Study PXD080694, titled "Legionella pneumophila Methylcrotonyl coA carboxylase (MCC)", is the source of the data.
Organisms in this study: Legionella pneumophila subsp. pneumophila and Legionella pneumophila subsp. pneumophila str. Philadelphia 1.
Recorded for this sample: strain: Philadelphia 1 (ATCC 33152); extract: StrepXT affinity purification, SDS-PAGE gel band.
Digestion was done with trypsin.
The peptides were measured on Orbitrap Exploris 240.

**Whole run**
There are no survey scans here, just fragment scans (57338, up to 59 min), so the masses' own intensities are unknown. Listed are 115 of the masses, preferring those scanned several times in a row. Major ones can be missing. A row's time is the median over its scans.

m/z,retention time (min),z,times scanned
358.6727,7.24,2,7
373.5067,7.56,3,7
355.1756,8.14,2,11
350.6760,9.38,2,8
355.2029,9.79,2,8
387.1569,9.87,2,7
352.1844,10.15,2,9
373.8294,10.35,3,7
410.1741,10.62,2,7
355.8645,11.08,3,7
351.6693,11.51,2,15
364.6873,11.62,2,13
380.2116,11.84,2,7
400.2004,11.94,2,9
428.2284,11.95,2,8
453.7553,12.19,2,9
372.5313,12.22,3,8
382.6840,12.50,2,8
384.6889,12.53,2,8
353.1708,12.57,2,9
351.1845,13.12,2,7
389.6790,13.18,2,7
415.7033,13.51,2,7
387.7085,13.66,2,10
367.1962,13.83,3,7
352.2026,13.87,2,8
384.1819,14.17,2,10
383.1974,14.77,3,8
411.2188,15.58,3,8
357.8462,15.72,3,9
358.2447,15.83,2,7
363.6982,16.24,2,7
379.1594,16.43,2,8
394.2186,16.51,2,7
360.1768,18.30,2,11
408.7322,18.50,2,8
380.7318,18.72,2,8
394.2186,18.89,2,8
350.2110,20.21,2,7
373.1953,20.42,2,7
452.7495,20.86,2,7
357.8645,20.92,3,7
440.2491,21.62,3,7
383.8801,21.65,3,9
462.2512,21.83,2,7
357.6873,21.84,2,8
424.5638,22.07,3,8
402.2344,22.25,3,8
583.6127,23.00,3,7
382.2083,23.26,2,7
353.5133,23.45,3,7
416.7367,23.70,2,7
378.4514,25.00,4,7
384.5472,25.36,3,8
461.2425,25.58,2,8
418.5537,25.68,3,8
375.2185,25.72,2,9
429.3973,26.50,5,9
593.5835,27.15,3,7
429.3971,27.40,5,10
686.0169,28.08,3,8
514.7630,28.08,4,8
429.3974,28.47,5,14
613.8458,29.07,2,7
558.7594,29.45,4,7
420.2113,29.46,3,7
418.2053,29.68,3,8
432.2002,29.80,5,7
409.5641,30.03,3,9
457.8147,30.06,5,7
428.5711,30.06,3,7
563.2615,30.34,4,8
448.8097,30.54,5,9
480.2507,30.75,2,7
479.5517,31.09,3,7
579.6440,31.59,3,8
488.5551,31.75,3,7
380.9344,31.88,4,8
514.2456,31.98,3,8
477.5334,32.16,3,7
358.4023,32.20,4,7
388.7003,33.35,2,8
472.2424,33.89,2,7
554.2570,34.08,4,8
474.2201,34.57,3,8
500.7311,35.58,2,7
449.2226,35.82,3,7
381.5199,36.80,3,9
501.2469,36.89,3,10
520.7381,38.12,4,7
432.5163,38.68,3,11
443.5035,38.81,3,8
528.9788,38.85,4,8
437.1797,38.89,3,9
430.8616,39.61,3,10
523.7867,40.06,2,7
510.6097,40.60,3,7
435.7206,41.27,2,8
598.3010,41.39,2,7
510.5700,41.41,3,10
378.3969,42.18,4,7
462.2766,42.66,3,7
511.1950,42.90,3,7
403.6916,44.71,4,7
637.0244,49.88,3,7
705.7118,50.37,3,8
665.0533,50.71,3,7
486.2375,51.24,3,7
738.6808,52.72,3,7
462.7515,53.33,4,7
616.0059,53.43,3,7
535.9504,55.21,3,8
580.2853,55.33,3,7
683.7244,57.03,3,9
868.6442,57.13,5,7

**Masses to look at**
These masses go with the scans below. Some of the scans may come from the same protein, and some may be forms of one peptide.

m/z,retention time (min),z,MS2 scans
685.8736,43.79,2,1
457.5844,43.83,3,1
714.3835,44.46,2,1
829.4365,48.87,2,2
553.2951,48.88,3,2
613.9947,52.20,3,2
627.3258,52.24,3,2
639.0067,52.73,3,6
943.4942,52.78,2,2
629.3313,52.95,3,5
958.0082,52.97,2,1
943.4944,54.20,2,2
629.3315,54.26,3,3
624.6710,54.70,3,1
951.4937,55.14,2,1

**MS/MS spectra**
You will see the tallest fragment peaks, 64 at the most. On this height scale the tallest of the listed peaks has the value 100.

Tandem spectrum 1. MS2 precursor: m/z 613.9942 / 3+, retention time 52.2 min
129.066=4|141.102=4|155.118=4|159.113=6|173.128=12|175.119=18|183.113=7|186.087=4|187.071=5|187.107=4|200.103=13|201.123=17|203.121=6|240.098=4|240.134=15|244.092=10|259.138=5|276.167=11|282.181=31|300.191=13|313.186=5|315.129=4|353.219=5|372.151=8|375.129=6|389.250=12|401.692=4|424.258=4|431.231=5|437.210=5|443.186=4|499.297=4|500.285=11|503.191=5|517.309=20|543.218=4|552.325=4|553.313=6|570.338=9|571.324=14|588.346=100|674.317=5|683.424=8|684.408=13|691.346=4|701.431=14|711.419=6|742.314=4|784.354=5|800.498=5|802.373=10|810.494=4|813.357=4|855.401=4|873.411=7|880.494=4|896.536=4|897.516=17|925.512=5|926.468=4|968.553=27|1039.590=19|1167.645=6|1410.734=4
Top candidate: none found

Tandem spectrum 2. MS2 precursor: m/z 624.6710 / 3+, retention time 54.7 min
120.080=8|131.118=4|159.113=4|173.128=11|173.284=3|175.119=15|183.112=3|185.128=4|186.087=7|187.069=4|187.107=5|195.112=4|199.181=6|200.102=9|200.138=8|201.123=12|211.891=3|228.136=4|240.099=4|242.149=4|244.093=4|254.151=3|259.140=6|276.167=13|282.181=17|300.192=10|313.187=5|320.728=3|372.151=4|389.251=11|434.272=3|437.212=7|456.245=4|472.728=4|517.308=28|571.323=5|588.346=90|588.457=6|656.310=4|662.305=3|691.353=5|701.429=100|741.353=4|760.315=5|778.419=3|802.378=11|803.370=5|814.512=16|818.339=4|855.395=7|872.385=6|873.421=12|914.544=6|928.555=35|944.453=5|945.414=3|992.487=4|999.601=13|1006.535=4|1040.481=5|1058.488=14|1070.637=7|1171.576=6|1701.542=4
Top candidate: none found

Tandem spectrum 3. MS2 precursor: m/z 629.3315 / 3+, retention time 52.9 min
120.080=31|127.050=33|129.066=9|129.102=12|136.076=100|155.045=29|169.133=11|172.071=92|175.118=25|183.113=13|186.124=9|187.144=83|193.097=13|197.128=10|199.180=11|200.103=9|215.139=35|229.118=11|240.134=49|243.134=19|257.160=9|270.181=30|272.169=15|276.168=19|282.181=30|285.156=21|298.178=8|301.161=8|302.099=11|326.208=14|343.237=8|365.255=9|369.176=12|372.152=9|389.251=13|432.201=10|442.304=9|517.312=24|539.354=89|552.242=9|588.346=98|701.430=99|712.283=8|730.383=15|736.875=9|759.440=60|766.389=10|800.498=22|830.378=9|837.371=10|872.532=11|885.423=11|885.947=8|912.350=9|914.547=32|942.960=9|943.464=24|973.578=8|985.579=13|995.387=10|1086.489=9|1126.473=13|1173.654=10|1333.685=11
Top candidate: IS(fo)VMGGEQAANVLAQITR 20%; alternatively (fo)-ISVMGGEQAANVLAQITR 20%
The peaks do not settle the modification site.
Assigned peaks, assuming the first:
175.118 → y1
276.168 → y2
389.251 → y3
517.312 → y4
588.346 → y5
701.430 → y6
800.498 → y7
914.547 → y8
985.579 → y9
229.118 → b2
830.378 → b8
1086.489 → b11
186.124 → y3-H2O^2+
285.156 → internal-ANV
372.152 → internal-GGEQ

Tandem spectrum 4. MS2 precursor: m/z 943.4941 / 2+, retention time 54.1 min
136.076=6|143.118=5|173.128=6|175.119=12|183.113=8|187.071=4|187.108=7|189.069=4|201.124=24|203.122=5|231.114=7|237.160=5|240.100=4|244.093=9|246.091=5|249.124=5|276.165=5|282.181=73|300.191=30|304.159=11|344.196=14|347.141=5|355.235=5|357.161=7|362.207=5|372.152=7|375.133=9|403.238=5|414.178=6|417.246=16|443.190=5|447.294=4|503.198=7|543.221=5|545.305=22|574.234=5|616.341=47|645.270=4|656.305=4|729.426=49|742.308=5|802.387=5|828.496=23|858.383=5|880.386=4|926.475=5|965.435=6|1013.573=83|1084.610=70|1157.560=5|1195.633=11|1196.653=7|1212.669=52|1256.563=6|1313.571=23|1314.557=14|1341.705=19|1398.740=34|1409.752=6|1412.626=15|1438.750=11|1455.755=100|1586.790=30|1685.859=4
Top candidate: ISVMGGEQAANVLAQIT(fo)R 85%
Assigned peaks:
175.119 → y1
304.159 → y2
417.246 → y3
545.305 → y4
616.341 → y5
729.426 → y6
828.496 → y7
1013.573 → y9
1084.610 → y10
1212.669 → y11
1398.740 → y13
1455.755 → y14
1586.790 → y15
1685.859 → y16
201.124 → b2
300.191 → b3
1157.560 → b12
1195.633 → y11-NH3
183.113 → b2-H2O
282.181 → b3-H2O
656.305 → b7-H2O
173.128 → a2
187.071 → internal-GE
187.108 → internal-SV
189.069 → internal-MG
203.122 → internal-VM-CO
231.114 → internal-VM
244.093 → internal-GGE
246.091 → internal-MGG
372.152 → internal-GGEQ
375.133 → internal-MGGE

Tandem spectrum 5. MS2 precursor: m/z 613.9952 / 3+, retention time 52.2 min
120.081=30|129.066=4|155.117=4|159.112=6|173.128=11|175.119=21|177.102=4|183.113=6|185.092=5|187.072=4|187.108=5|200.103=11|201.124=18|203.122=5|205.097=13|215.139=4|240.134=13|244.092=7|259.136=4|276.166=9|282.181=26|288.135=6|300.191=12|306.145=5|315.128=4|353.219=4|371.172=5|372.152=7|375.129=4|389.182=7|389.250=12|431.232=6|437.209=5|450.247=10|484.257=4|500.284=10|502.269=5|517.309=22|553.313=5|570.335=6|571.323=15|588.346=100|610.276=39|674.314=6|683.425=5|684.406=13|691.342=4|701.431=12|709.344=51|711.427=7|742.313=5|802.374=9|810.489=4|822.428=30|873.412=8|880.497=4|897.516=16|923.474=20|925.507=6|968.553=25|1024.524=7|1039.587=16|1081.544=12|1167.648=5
Top candidate: not identified

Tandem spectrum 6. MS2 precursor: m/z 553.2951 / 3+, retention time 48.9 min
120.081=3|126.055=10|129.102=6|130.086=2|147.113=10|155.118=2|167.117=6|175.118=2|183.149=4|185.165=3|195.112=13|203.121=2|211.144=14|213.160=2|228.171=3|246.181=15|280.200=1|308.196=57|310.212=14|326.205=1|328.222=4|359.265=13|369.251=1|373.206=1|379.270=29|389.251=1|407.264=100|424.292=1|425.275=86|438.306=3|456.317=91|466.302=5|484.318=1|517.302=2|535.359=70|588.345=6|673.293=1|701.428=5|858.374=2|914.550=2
Top candidate: VMGGEQAANVLAQITR 90%
Assigned peaks:
175.118 → y1
389.251 → y3
517.302 → y4
588.345 → y5
701.428 → y6
914.550 → y8
673.293 → b7
858.374 → b9
203.121 → a2

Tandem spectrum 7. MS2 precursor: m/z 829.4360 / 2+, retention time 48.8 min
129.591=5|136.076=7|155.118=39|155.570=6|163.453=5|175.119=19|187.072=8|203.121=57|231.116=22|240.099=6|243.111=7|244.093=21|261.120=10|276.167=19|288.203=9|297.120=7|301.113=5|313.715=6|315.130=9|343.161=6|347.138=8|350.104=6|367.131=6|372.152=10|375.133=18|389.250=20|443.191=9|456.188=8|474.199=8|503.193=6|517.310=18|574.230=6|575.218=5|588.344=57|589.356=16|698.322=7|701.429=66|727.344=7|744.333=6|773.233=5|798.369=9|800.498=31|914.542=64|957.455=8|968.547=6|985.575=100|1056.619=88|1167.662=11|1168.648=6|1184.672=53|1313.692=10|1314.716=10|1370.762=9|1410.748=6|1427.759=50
Same neutral mass as scan 6, in a different charge state and at about the same time. Shared peaks include scan 6's y1, y3, y4, y5, y6 and y8.
Top candidate: VMGGEQAANVLAQITR 99%
Assigned peaks:
175.119 → y1
276.167 → y2
389.250 → y3
517.310 → y4
588.344 → y5
701.429 → y6
800.498 → y7
914.542 → y8
985.575 → y9
1056.619 → y10
1184.672 → y11
1427.759 → y14
231.116 → b2
474.199 → b5
744.333 → b8
957.455 → b10
968.547 → y9-NH3
1167.662 → y11-NH3
1410.748 → y14-NH3
456.188 → b5-H2O
203.121 → a2
187.072 → internal-GE
244.093 → internal-GGE
297.120 → internal-GEQ-H2O
315.130 → internal-GEQ
372.152 → internal-GGEQ
375.133 → internal-MGGE

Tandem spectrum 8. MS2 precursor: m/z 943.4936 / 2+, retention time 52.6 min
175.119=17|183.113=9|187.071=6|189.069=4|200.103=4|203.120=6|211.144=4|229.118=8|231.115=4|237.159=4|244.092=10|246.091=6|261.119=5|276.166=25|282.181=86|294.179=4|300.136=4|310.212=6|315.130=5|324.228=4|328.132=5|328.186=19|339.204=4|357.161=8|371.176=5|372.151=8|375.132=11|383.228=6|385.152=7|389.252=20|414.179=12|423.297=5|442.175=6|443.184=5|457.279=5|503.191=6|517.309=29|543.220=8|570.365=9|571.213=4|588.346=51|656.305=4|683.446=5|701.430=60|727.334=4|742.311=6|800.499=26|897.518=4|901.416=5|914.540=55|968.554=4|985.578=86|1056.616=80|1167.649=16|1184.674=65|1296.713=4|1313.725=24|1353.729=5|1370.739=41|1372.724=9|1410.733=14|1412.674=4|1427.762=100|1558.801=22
Top candidate: IS(fo)VMGGEQAANVLAQITR 50%; alternatively (fo)-ISVMGGEQAANVLAQITR 40%
The peaks do not settle the modification site.
Assigned peaks, assuming the first:
175.119 → y1
276.166 → y2
389.252 → y3
517.309 → y4
588.346 → y5
701.430 → y6
800.499 → y7
914.540 → y8
985.578 → y9
1056.616 → y10
1184.674 → y11
1313.725 → y12
1370.739 → y13
1427.762 → y14
1558.801 → y15
229.118 → b2
328.186 → b3
901.416 → b9
897.518 → y8-NH3
968.554 → y9-NH3
1167.649 → y11-NH3
1410.733 → y14-NH3
187.071 → internal-GE
189.069 → internal-MG
200.103 → internal-QA
203.120 → internal-VM-CO
231.115 → internal-VM
244.092 → internal-GGE
246.091 → internal-MGG
315.130 → internal-GEQ
372.151 → internal-GGEQ
375.132 → internal-MGGE

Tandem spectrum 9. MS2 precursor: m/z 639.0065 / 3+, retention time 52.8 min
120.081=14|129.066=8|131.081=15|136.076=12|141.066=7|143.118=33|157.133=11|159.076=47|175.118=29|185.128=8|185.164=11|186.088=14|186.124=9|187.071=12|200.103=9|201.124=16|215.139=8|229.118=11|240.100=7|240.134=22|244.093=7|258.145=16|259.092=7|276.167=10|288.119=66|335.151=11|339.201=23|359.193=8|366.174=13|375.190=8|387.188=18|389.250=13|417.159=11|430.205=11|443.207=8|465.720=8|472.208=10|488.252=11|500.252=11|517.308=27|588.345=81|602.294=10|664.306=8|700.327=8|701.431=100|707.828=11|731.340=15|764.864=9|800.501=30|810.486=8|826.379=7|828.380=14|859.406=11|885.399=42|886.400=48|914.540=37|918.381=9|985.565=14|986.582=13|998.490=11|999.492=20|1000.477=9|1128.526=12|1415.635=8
Against scan 6, this peptide measures about 257.13 Da heavier. Shared peaks include scan 6's y1, y3, y4, y5, y6 and y8.
Top candidate: (cam)-ISVMGGEQAANVLAQITR 65%
Assigned peaks:
175.118 → y1
276.167 → y2
389.250 → y3
517.308 → y4
588.345 → y5
701.431 → y6
800.501 → y7
914.540 → y8
985.565 → y9
258.145 → b2
488.252 → b4
602.294 → b6
731.340 → b7
859.406 → b8
186.124 → y3-H2O^2+
240.134 → b2-H2O
339.201 → b3-H2O
143.118 → a1
157.133 → internal-LA-CO
159.076 → internal-GE-CO
185.128 → internal-LA
186.088 → internal-AN
187.071 → internal-GE
200.103 → internal-QA
215.139 → internal-IT
244.093 → internal-GGE

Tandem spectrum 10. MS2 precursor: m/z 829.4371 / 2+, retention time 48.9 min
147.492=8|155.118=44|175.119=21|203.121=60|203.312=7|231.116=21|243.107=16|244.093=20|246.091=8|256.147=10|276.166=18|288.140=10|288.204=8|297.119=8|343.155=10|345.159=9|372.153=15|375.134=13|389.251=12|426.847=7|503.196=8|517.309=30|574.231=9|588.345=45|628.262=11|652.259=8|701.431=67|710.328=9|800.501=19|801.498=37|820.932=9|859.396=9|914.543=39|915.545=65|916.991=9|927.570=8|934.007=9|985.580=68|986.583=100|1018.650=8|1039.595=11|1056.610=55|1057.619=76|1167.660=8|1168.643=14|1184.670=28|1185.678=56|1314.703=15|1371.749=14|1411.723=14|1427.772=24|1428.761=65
Same precursor as scan 7 and at about the same time. The peaks in common include that scan's y5, y6, y7, y8, y9, y10, y11 and y14.
Top candidate: VMGGEQAANVLAQITR 99%
Assigned peaks:
175.119 → y1
276.166 → y2
389.251 → y3
517.309 → y4
588.345 → y5
701.431 → y6
800.501 → y7
914.543 → y8
985.580 → y9
1056.610 → y10
1184.670 → y11
1427.772 → y14
231.116 → b2
288.140 → b3
345.159 → b4
1039.595 → y10-NH3
1167.660 → y11-NH3
203.121 → a2
820.932 → p-NH3^2+
244.093 → internal-GGE
246.091 → internal-MGG
372.153 → internal-GGEQ
375.134 → internal-MGGE

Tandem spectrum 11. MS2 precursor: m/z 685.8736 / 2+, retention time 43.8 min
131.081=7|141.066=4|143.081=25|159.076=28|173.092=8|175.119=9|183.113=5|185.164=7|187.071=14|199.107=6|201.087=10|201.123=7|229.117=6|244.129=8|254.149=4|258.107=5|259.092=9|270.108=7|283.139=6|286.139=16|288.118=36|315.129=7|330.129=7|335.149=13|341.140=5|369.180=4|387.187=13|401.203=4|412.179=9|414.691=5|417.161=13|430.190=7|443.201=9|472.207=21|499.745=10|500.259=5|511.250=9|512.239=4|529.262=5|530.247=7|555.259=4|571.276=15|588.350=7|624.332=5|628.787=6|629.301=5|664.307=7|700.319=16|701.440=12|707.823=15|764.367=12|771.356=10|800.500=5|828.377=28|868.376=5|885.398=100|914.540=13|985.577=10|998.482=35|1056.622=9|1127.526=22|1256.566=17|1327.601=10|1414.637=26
Relative to scan 7, the neutral mass is about 287.12 Da lighter. Shared peaks include that scan's y1, y5, y7, y8, y9 and y10. Shifted by that mass: that scan's b5 to 187.071 (b2 here).
Top candidate: GEQAANVLAQITR 90%
Assigned peaks:
175.119 → y1
588.350 → y5
800.500 → y7
914.540 → y8
985.577 → y9
1056.622 → y10
187.071 → b2
315.129 → b3
159.076 → a2

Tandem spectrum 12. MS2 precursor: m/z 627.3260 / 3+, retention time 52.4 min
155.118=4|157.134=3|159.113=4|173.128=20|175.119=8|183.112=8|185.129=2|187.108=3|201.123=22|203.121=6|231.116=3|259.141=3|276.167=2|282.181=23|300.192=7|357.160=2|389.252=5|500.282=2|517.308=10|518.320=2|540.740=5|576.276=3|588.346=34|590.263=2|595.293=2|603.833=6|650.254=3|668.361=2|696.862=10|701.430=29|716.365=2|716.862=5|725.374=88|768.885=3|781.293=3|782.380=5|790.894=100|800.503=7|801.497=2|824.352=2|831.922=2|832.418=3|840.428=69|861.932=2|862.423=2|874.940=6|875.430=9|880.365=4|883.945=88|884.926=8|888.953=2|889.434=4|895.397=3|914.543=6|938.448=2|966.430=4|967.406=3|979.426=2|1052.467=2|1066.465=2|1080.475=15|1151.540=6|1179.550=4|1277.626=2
Against scan 4, the neutral mass is about 6.02 Da lighter. Recurring here: that scan's b2, b3 and y1.
Top candidate: ISVMGGEQAANVLAQITR with a sodium ion in place of a proton (+21.982 Da) (unlocalised) 90%
Assigned peaks:
175.119 → y1
276.167 → y2
389.252 → y3
517.308 → y4
588.346 → y5
701.430 → y6
800.503 → y7
914.543 → y8
668.361 → y12^2+
696.862 → y13^2+
725.374 → y14^2+
790.894 → y15^2+
840.428 → y16^2+
883.945 → y17^2+
201.123 → b2
300.192 → b3
824.352 → b8
895.397 → b9
966.430 → b10
1080.475 → b11
1179.550 → b12
259.141 → y2-NH3
500.282 → y4-NH3
716.365 → y14-H2O^2+
716.862 → y14-NH3^2+
782.380 → y15-NH3^2+
831.922 → y16-NH3^2+
874.940 → y17-H2O^2+
875.430 → y17-NH3^2+
183.112 → b2-H2O
282.181 → b3-H2O
173.128 → a2
157.134 → internal-LA-CO
159.113 → internal-SV-CO
185.129 → internal-LA
187.108 → internal-SV
203.121 → internal-VM-CO
231.116 → internal-VM
832.418 → y16-NH3^2+ 13C

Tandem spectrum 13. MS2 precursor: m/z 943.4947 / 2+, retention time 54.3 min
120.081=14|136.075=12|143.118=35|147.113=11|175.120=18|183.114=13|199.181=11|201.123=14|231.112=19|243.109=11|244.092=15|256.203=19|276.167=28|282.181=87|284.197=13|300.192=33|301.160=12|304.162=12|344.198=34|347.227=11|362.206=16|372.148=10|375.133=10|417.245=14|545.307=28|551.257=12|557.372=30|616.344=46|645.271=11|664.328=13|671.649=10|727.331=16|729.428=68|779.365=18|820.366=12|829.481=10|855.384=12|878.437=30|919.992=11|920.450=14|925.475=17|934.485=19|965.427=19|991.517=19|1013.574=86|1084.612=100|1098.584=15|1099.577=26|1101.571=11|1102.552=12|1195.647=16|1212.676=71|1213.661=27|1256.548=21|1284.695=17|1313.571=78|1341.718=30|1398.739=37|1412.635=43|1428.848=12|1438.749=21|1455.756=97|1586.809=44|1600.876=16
The same precursor as scan 4 and at about the same time. The peaks in common include that scan's y5, y6, y9, y10, y11, y13, y14 and y15.
Top candidate: ISVMGGEQAANVLAQIT(fo)R 85%
Assigned peaks:
175.120 → y1
304.162 → y2
417.245 → y3
545.307 → y4
616.344 → y5
729.428 → y6
1013.574 → y9
1084.612 → y10
1212.676 → y11
1341.718 → y12
1398.739 → y13
1455.756 → y14
1586.809 → y15
201.123 → b2
300.192 → b3
1195.647 → y11-NH3
1438.749 → y14-NH3
878.437 → y17-NH3^2+
183.114 → b2-H2O
282.181 → b3-H2O
934.485 → p-H2O^2+
244.092 → internal-GGE
284.197 → internal-VLA
375.133 → internal-MGGE

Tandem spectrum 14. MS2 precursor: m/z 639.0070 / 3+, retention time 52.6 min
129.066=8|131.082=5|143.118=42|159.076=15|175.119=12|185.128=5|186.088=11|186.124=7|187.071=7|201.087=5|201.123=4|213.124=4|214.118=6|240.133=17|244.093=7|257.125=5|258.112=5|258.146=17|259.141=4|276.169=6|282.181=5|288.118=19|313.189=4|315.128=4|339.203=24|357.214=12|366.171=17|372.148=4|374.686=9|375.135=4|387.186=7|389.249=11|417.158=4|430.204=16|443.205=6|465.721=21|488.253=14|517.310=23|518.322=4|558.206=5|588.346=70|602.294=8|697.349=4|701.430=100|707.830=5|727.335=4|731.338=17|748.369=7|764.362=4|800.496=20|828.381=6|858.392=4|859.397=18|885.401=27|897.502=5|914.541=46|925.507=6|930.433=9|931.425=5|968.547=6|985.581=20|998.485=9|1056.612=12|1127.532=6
Compared with scan 12, the neutral mass is about 35.04 Da heavier. Recurring here: scan 12's y1, y2, y3, y4, y5, y6, y7 and y8. Moved by the same mass: scan 12's b8 to 859.397, b9 to 930.433.
Top candidate: (cam)-ISVMGGEQAANVLAQITR 70%
Assigned peaks:
175.119 → y1
276.169 → y2
389.249 → y3
517.310 → y4
588.346 → y5
701.430 → y6
800.496 → y7
914.541 → y8
985.581 → y9
1056.612 → y10
258.146 → b2
357.214 → b3
488.253 → b4
602.294 → b6
731.338 → b7
859.397 → b8
930.433 → b9
259.141 → y2-NH3
186.124 → y3-H2O^2+
968.547 → y9-NH3
240.133 → b2-H2O
339.203 → b3-H2O
143.118 → a1
159.076 → internal-GE-CO
185.128 → internal-LA
186.088 → internal-AN
187.071 → internal-GE
214.118 → internal-NV
244.093 → internal-GGE
257.125 → internal-AAN
313.189 → internal-LAQ
315.128 → internal-GEQ
372.148 → internal-GGEQ
375.135 → internal-MGGE

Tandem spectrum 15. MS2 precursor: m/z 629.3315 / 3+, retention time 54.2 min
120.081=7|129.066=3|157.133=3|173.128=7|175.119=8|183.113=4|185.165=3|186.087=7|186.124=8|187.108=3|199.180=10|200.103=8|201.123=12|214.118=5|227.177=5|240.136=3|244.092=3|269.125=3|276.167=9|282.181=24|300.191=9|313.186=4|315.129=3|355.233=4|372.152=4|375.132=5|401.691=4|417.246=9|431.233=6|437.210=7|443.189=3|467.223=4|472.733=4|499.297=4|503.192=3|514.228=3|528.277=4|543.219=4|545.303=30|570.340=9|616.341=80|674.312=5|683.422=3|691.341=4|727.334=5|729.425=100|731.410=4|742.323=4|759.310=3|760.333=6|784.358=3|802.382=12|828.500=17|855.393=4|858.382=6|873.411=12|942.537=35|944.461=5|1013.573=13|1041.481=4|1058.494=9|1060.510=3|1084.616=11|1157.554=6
The same neutral mass as scan 4, at another charge and at about the same time. Shared peaks include scan 4's y1, y3, y4, y5, y6, y7, y9 and y10.
Top candidate: ISVMGGEQAANVLAQIT(fo)R 60%
Assigned peaks:
175.119 → y1
417.246 → y3
545.303 → y4
616.341 → y5
729.425 → y6
828.500 → y7
942.537 → y8
1013.573 → y9
1084.616 → y10
201.123 → b2
300.191 → b3
431.233 → b4
674.312 → b7
802.382 → b8
873.411 → b9
944.461 → b10
1058.494 → b11
1157.554 → b12
528.277 → y4-NH3
183.113 → b2-H2O
282.181 → b3-H2O
784.358 → b8-H2O
855.393 → b9-H2O
1041.481 → b11-NH3
173.128 → a2
186.087 → internal-AN
186.124 → internal-NV-CO
187.108 → internal-SV
200.103 → internal-QA
214.118 → internal-NV
244.092 → internal-GGE
313.186 → internal-LAQ
315.129 → internal-GEQ
372.152 → internal-GGEQ
375.132 → internal-MGGE

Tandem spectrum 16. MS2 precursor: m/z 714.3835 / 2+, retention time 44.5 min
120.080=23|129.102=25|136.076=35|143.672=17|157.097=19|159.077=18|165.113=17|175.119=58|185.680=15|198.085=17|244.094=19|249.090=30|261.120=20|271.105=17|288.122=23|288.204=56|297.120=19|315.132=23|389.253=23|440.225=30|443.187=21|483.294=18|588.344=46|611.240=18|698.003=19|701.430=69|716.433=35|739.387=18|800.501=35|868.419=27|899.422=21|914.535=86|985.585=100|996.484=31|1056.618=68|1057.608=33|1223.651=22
Against scan 11, this peptide measures about 57.02 Da heavier. The peaks in common include that scan's y1, y5, y7, y8, y9 and y10. Shifted by that mass: scan 11's b2 to 244.094 (b3 here).
Top candidate: GGEQAANVLAQITR 99%
Assigned peaks:
175.119 → y1
389.253 → y3
588.344 → y5
701.430 → y6
800.501 → y7
914.535 → y8
985.585 → y9
1056.618 → y10
244.094 → b3
443.187 → b5
611.240 → b7-NH3
297.120 → internal-GEQ-H2O
315.132 → internal-GEQ

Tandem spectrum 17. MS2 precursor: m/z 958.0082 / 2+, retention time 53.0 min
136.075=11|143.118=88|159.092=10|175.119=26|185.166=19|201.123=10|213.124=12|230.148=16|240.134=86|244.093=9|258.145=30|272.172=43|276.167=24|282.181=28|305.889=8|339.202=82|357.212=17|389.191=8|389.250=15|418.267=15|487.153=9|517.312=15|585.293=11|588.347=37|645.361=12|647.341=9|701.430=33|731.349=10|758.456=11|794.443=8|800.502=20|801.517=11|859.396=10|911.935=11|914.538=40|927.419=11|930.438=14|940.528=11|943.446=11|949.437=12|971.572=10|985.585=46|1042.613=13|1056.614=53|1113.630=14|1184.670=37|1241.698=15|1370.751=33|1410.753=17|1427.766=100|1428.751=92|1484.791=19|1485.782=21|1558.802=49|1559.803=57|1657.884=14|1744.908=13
Relative to scan 13, the neutral mass is about 29.03 Da heavier. Shared peaks include scan 13's y1. Shifted by that mass: that scan's y12 to 1370.751 (y13 here), y13 to 1427.766 (y14 here).
Top candidate: (cam)-ISVMGGEQAANVLAQITR 80%
Assigned peaks:
175.119 → y1
276.167 → y2
389.250 → y3
517.312 → y4
588.347 → y5
701.430 → y6
800.502 → y7
914.538 → y8
985.585 → y9
1056.614 → y10
1184.670 → y11
1370.751 → y13
1427.766 → y14
1558.802 → y15
1657.884 → y16
1744.908 → y17
258.145 → b2
357.212 → b3
731.349 → b7
859.396 → b8
930.438 → b9
1410.753 → y14-NH3
240.134 → b2-H2O
339.202 → b3-H2O
143.118 → a1
230.148 → a2
244.093 → internal-GGE
1559.803 → y15 13C

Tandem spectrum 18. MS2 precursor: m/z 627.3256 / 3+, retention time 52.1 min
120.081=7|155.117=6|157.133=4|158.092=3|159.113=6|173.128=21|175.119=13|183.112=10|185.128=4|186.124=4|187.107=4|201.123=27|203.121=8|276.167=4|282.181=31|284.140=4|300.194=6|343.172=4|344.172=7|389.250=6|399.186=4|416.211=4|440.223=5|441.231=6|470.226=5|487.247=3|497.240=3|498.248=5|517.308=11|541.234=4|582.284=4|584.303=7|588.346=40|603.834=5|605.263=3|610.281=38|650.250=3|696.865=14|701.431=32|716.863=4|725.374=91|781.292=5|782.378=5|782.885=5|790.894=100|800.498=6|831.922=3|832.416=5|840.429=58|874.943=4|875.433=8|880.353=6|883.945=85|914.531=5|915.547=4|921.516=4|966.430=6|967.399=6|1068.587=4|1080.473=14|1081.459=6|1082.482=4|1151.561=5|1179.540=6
The same precursor as scan 12 and at about the same time. Recurring here: scan 12's y5, y6, y7, y13^2+, y14^2+, y15^2+, y16^2+ and y17^2+.
Top candidate: ISVMGGEQAANVLAQITR plus a sodium ion in place of a proton (+21.982 Da), site not determined 90%
Assigned peaks:
175.119 → y1
276.167 → y2
389.250 → y3
517.308 → y4
588.346 → y5
701.431 → y6
800.498 → y7
696.865 → y13^2+
725.374 → y14^2+
790.894 → y15^2+
840.429 → y16^2+
883.945 → y17^2+
201.123 → b2
300.194 → b3
966.430 → b10
1080.473 → b11
1179.540 → b12
158.092 → y1-NH3
186.124 → y3-H2O^2+
716.863 → y14-NH3^2+
782.378 → y15-NH3^2+
831.922 → y16-NH3^2+
874.943 → y17-H2O^2+
875.433 → y17-NH3^2+
183.112 → b2-H2O
282.181 → b3-H2O
173.128 → a2
157.133 → internal-LA-CO
159.113 → internal-SV-CO
185.128 → internal-LA
187.107 → internal-SV
782.885 → y15-NH3^2+ 13C
832.416 → y16-NH3^2+ 13C

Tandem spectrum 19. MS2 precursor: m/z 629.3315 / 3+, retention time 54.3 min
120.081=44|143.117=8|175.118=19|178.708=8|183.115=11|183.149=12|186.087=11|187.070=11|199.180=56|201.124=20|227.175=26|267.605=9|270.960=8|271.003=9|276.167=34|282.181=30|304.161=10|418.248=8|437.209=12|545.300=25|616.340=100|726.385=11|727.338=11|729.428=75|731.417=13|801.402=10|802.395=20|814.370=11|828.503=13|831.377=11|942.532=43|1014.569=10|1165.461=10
Top candidate: ISVMGGEQAANVLAQIT(fo)R 35%
Assigned peaks:
175.118 → y1
304.161 → y2
545.300 → y4
616.340 → y5
729.428 → y6
828.503 → y7
942.532 → y8
201.124 → b2
183.115 → b2-H2O
282.181 → b3-H2O
186.087 → internal-AN
187.070 → internal-GE

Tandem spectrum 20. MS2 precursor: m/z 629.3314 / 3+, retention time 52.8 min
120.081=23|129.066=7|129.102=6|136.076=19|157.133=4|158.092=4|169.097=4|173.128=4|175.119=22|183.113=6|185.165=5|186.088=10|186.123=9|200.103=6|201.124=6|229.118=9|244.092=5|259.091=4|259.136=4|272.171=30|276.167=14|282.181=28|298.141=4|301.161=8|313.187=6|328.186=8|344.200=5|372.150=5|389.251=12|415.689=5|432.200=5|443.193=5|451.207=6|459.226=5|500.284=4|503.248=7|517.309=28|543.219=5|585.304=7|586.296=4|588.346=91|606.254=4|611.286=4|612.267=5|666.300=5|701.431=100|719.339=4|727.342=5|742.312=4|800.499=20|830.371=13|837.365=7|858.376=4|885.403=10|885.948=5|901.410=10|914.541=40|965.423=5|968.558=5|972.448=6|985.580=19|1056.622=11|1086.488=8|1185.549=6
Top candidate: IS(fo)VMGGEQAANVLAQITR 40%; alternatively (fo)-ISVMGGEQAANVLAQITR 15%
The peaks do not settle the modification site.
Assigned peaks, assuming the first:
175.119 → y1
276.167 → y2
389.251 → y3
517.309 → y4
588.346 → y5
701.431 → y6
800.499 → y7
914.541 → y8
985.580 → y9
1056.622 → y10
229.118 → b2
328.186 → b3
459.226 → b4
830.371 → b8
901.410 → b9
972.448 → b10
1086.488 → b11
1185.549 → b12
158.092 → y1-NH3
186.123 → y3-H2O^2+
500.284 → y4-NH3
968.558 → y9-NH3
201.124 → a2
186.088 → internal-AN
200.103 → internal-QA
244.092 → internal-GGE
313.187 → internal-LAQ
372.150 → internal-GGEQ

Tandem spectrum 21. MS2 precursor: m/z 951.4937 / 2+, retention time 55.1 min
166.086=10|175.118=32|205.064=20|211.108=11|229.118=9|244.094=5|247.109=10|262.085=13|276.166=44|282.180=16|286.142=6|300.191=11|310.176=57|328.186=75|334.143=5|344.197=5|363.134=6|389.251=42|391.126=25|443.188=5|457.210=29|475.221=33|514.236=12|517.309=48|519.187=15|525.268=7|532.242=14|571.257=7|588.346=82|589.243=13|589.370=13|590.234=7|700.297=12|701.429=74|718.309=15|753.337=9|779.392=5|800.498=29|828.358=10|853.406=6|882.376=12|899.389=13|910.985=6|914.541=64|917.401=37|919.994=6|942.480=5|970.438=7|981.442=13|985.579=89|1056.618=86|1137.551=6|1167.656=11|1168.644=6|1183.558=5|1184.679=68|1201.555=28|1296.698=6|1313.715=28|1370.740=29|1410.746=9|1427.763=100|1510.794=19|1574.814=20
Relative to scan 12, the neutral mass is about 22.02 Da heavier. Recurring here: that scan's y1, y2, y3, y4, y5, y6, y7 and y8. Shifted by that mass: scan 12's b9 to 917.401, b12 to 1201.555.
Top candidate: IS(fo)VM(ox)GGEQAANVLAQITR 75%; alternatively (fo)-ISVM(ox)GGEQAANVLAQITR 10%
The peaks do not settle the modification site.
Assigned peaks, assuming the first:
175.118 → y1
276.166 → y2
389.251 → y3
517.309 → y4
588.346 → y5
701.429 → y6
800.498 → y7
914.541 → y8
985.579 → y9
1056.618 → y10
1184.679 → y11
1313.715 → y12
1370.740 → y13
1427.763 → y14
229.118 → b2
328.186 → b3
475.221 → b4
532.242 → b5
718.309 → b7
917.401 → b9
1201.555 → b12
1167.656 → y11-NH3
1296.698 → y12-NH3
1510.794 → y15-CH4SO
779.392 → y15-NH3^2+
211.108 → b2-H2O
310.176 → b3-H2O
457.210 → b4-H2O
514.236 → b5-H2O
525.268 → b6-CH4SO
571.257 → b6-H2O
700.297 → b7-H2O
828.358 → b8-H2O
853.406 → b9-CH4SO
899.389 → b9-H2O
970.438 → b10-H2O
1137.551 → b12-CH4SO
300.191 → a3
942.480 → p-H2O^2+
205.064 → internal-M(ox)G
244.094 → internal-GGE
247.109 → internal-VM(ox)
262.085 → internal-M(ox)GG
391.126 → internal-M(ox)GGE

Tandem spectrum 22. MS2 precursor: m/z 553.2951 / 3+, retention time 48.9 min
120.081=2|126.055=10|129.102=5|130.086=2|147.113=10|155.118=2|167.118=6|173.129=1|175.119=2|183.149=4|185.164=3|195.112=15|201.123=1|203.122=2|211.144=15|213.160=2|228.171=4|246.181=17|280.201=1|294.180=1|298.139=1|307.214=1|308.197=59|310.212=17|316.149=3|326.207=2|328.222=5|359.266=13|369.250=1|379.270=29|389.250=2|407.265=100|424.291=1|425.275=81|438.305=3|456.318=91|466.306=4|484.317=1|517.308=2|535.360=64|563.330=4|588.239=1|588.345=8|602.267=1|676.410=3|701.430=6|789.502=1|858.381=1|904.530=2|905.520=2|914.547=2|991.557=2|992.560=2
The same precursor as scan 6 and at about the same time. Shared peaks include that scan's b9, y1, y3, y4, y5, y6 and y8.
Top candidate: VMGGEQAANVLAQITR 90%
Assigned peaks:
175.119 → y1
389.250 → y3
517.308 → y4
588.345 → y5
701.430 → y6
914.547 → y8
602.267 → b6
858.381 → b9
203.122 → a2

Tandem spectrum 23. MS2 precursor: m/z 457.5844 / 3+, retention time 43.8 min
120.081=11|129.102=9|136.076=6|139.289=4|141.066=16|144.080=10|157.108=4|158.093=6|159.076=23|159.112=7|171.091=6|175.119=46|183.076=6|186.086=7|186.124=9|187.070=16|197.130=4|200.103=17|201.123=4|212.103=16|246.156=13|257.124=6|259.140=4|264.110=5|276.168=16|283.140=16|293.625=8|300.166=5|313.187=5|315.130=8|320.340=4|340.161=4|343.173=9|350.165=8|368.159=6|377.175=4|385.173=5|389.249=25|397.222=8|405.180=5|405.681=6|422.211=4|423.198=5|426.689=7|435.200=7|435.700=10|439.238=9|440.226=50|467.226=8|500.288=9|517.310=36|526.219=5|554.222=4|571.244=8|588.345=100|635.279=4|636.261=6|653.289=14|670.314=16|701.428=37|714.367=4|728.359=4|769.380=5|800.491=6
Same neutral mass as scan 11, at another charge and at about the same time. The peaks in common include scan 11's b2, b3, y1, y5 and y7.
Top candidate: GEQAANVLAQITR 99%
Assigned peaks:
175.119 → y1
276.168 → y2
389.249 → y3
517.310 → y4
588.345 → y5
701.428 → y6
800.491 → y7
187.070 → b2
315.130 → b3
571.244 → b6
670.314 → b7
157.108 → y1-H2O
158.093 → y1-NH3
259.140 → y2-NH3
186.124 → y3-H2O^2+
500.288 → y4-NH3
368.159 → b4-H2O
554.222 → b6-NH3
653.289 → b7-NH3
159.076 → a2
186.086 → internal-AN
200.103 → internal-QA
257.124 → internal-AAN
313.187 → internal-LAQ

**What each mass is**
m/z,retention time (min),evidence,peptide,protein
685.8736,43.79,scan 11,GEQAANVLAQITR,Propionyl CoA carboxylase beta subunit (Q5ZUH1)
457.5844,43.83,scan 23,GEQAANVLAQITR,Propionyl CoA carboxylase beta subunit (Q5ZUH1)
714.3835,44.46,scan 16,GGEQAANVLAQITR,Propionyl CoA carboxylase beta subunit (Q5ZUH1)
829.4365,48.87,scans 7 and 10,VMGGEQAANVLAQITR,Propionyl CoA carboxylase beta subunit (Q5ZUH1)
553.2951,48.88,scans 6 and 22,VMGGEQAANVLAQITR,Propionyl CoA carboxylase beta subunit (Q5ZUH1)
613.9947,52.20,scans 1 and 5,unknown,-
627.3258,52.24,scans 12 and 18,ISVMGGEQAANVLAQITR with a sodium ion in place of a proton (+21.982 Da) (unlocalised),Propionyl CoA carboxylase beta subunit (Q5ZUH1)
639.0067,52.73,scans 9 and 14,(cam)-ISVMGGEQAANVLAQITR (uncertain),"Propionyl CoA carboxylase beta subunit (Q5ZUH1), if the peptide is right"
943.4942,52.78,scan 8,IS(fo)VMGGEQAANVLAQITR (site uncertain),Propionyl CoA carboxylase beta subunit (Q5ZUH1)
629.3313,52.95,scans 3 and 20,IS(fo)VMGGEQAANVLAQITR (only a guess),"Propionyl CoA carboxylase beta subunit (Q5ZUH1), if the peptide is right"
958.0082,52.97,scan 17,(cam)-ISVMGGEQAANVLAQITR (uncertain),"Propionyl CoA carboxylase beta subunit (Q5ZUH1), if the peptide is right"
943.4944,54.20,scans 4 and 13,ISVMGGEQAANVLAQIT(fo)R,Propionyl CoA carboxylase beta subunit (Q5ZUH1)
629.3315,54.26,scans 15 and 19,ISVMGGEQAANVLAQIT(fo)R (uncertain),"Propionyl CoA carboxylase beta subunit (Q5ZUH1), if the peptide is right"
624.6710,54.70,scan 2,unknown,-
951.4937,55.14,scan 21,IS(fo)VM(ox)GGEQAANVLAQITR (site uncertain),Propionyl CoA carboxylase beta subunit (Q5ZUH1)

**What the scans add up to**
- Scans 4, 6, 7, 8, 10, 11, 12, 13, 16, 18, 21, 22 and 23: 4 peptides of Propionyl CoA carboxylase beta subunit (lpg1827, Q5ZUH1). These scans cover residues 442-459 of its 535 residues. Scans 3, 9, 14, 15, 17, 19 and 20 may belong here too.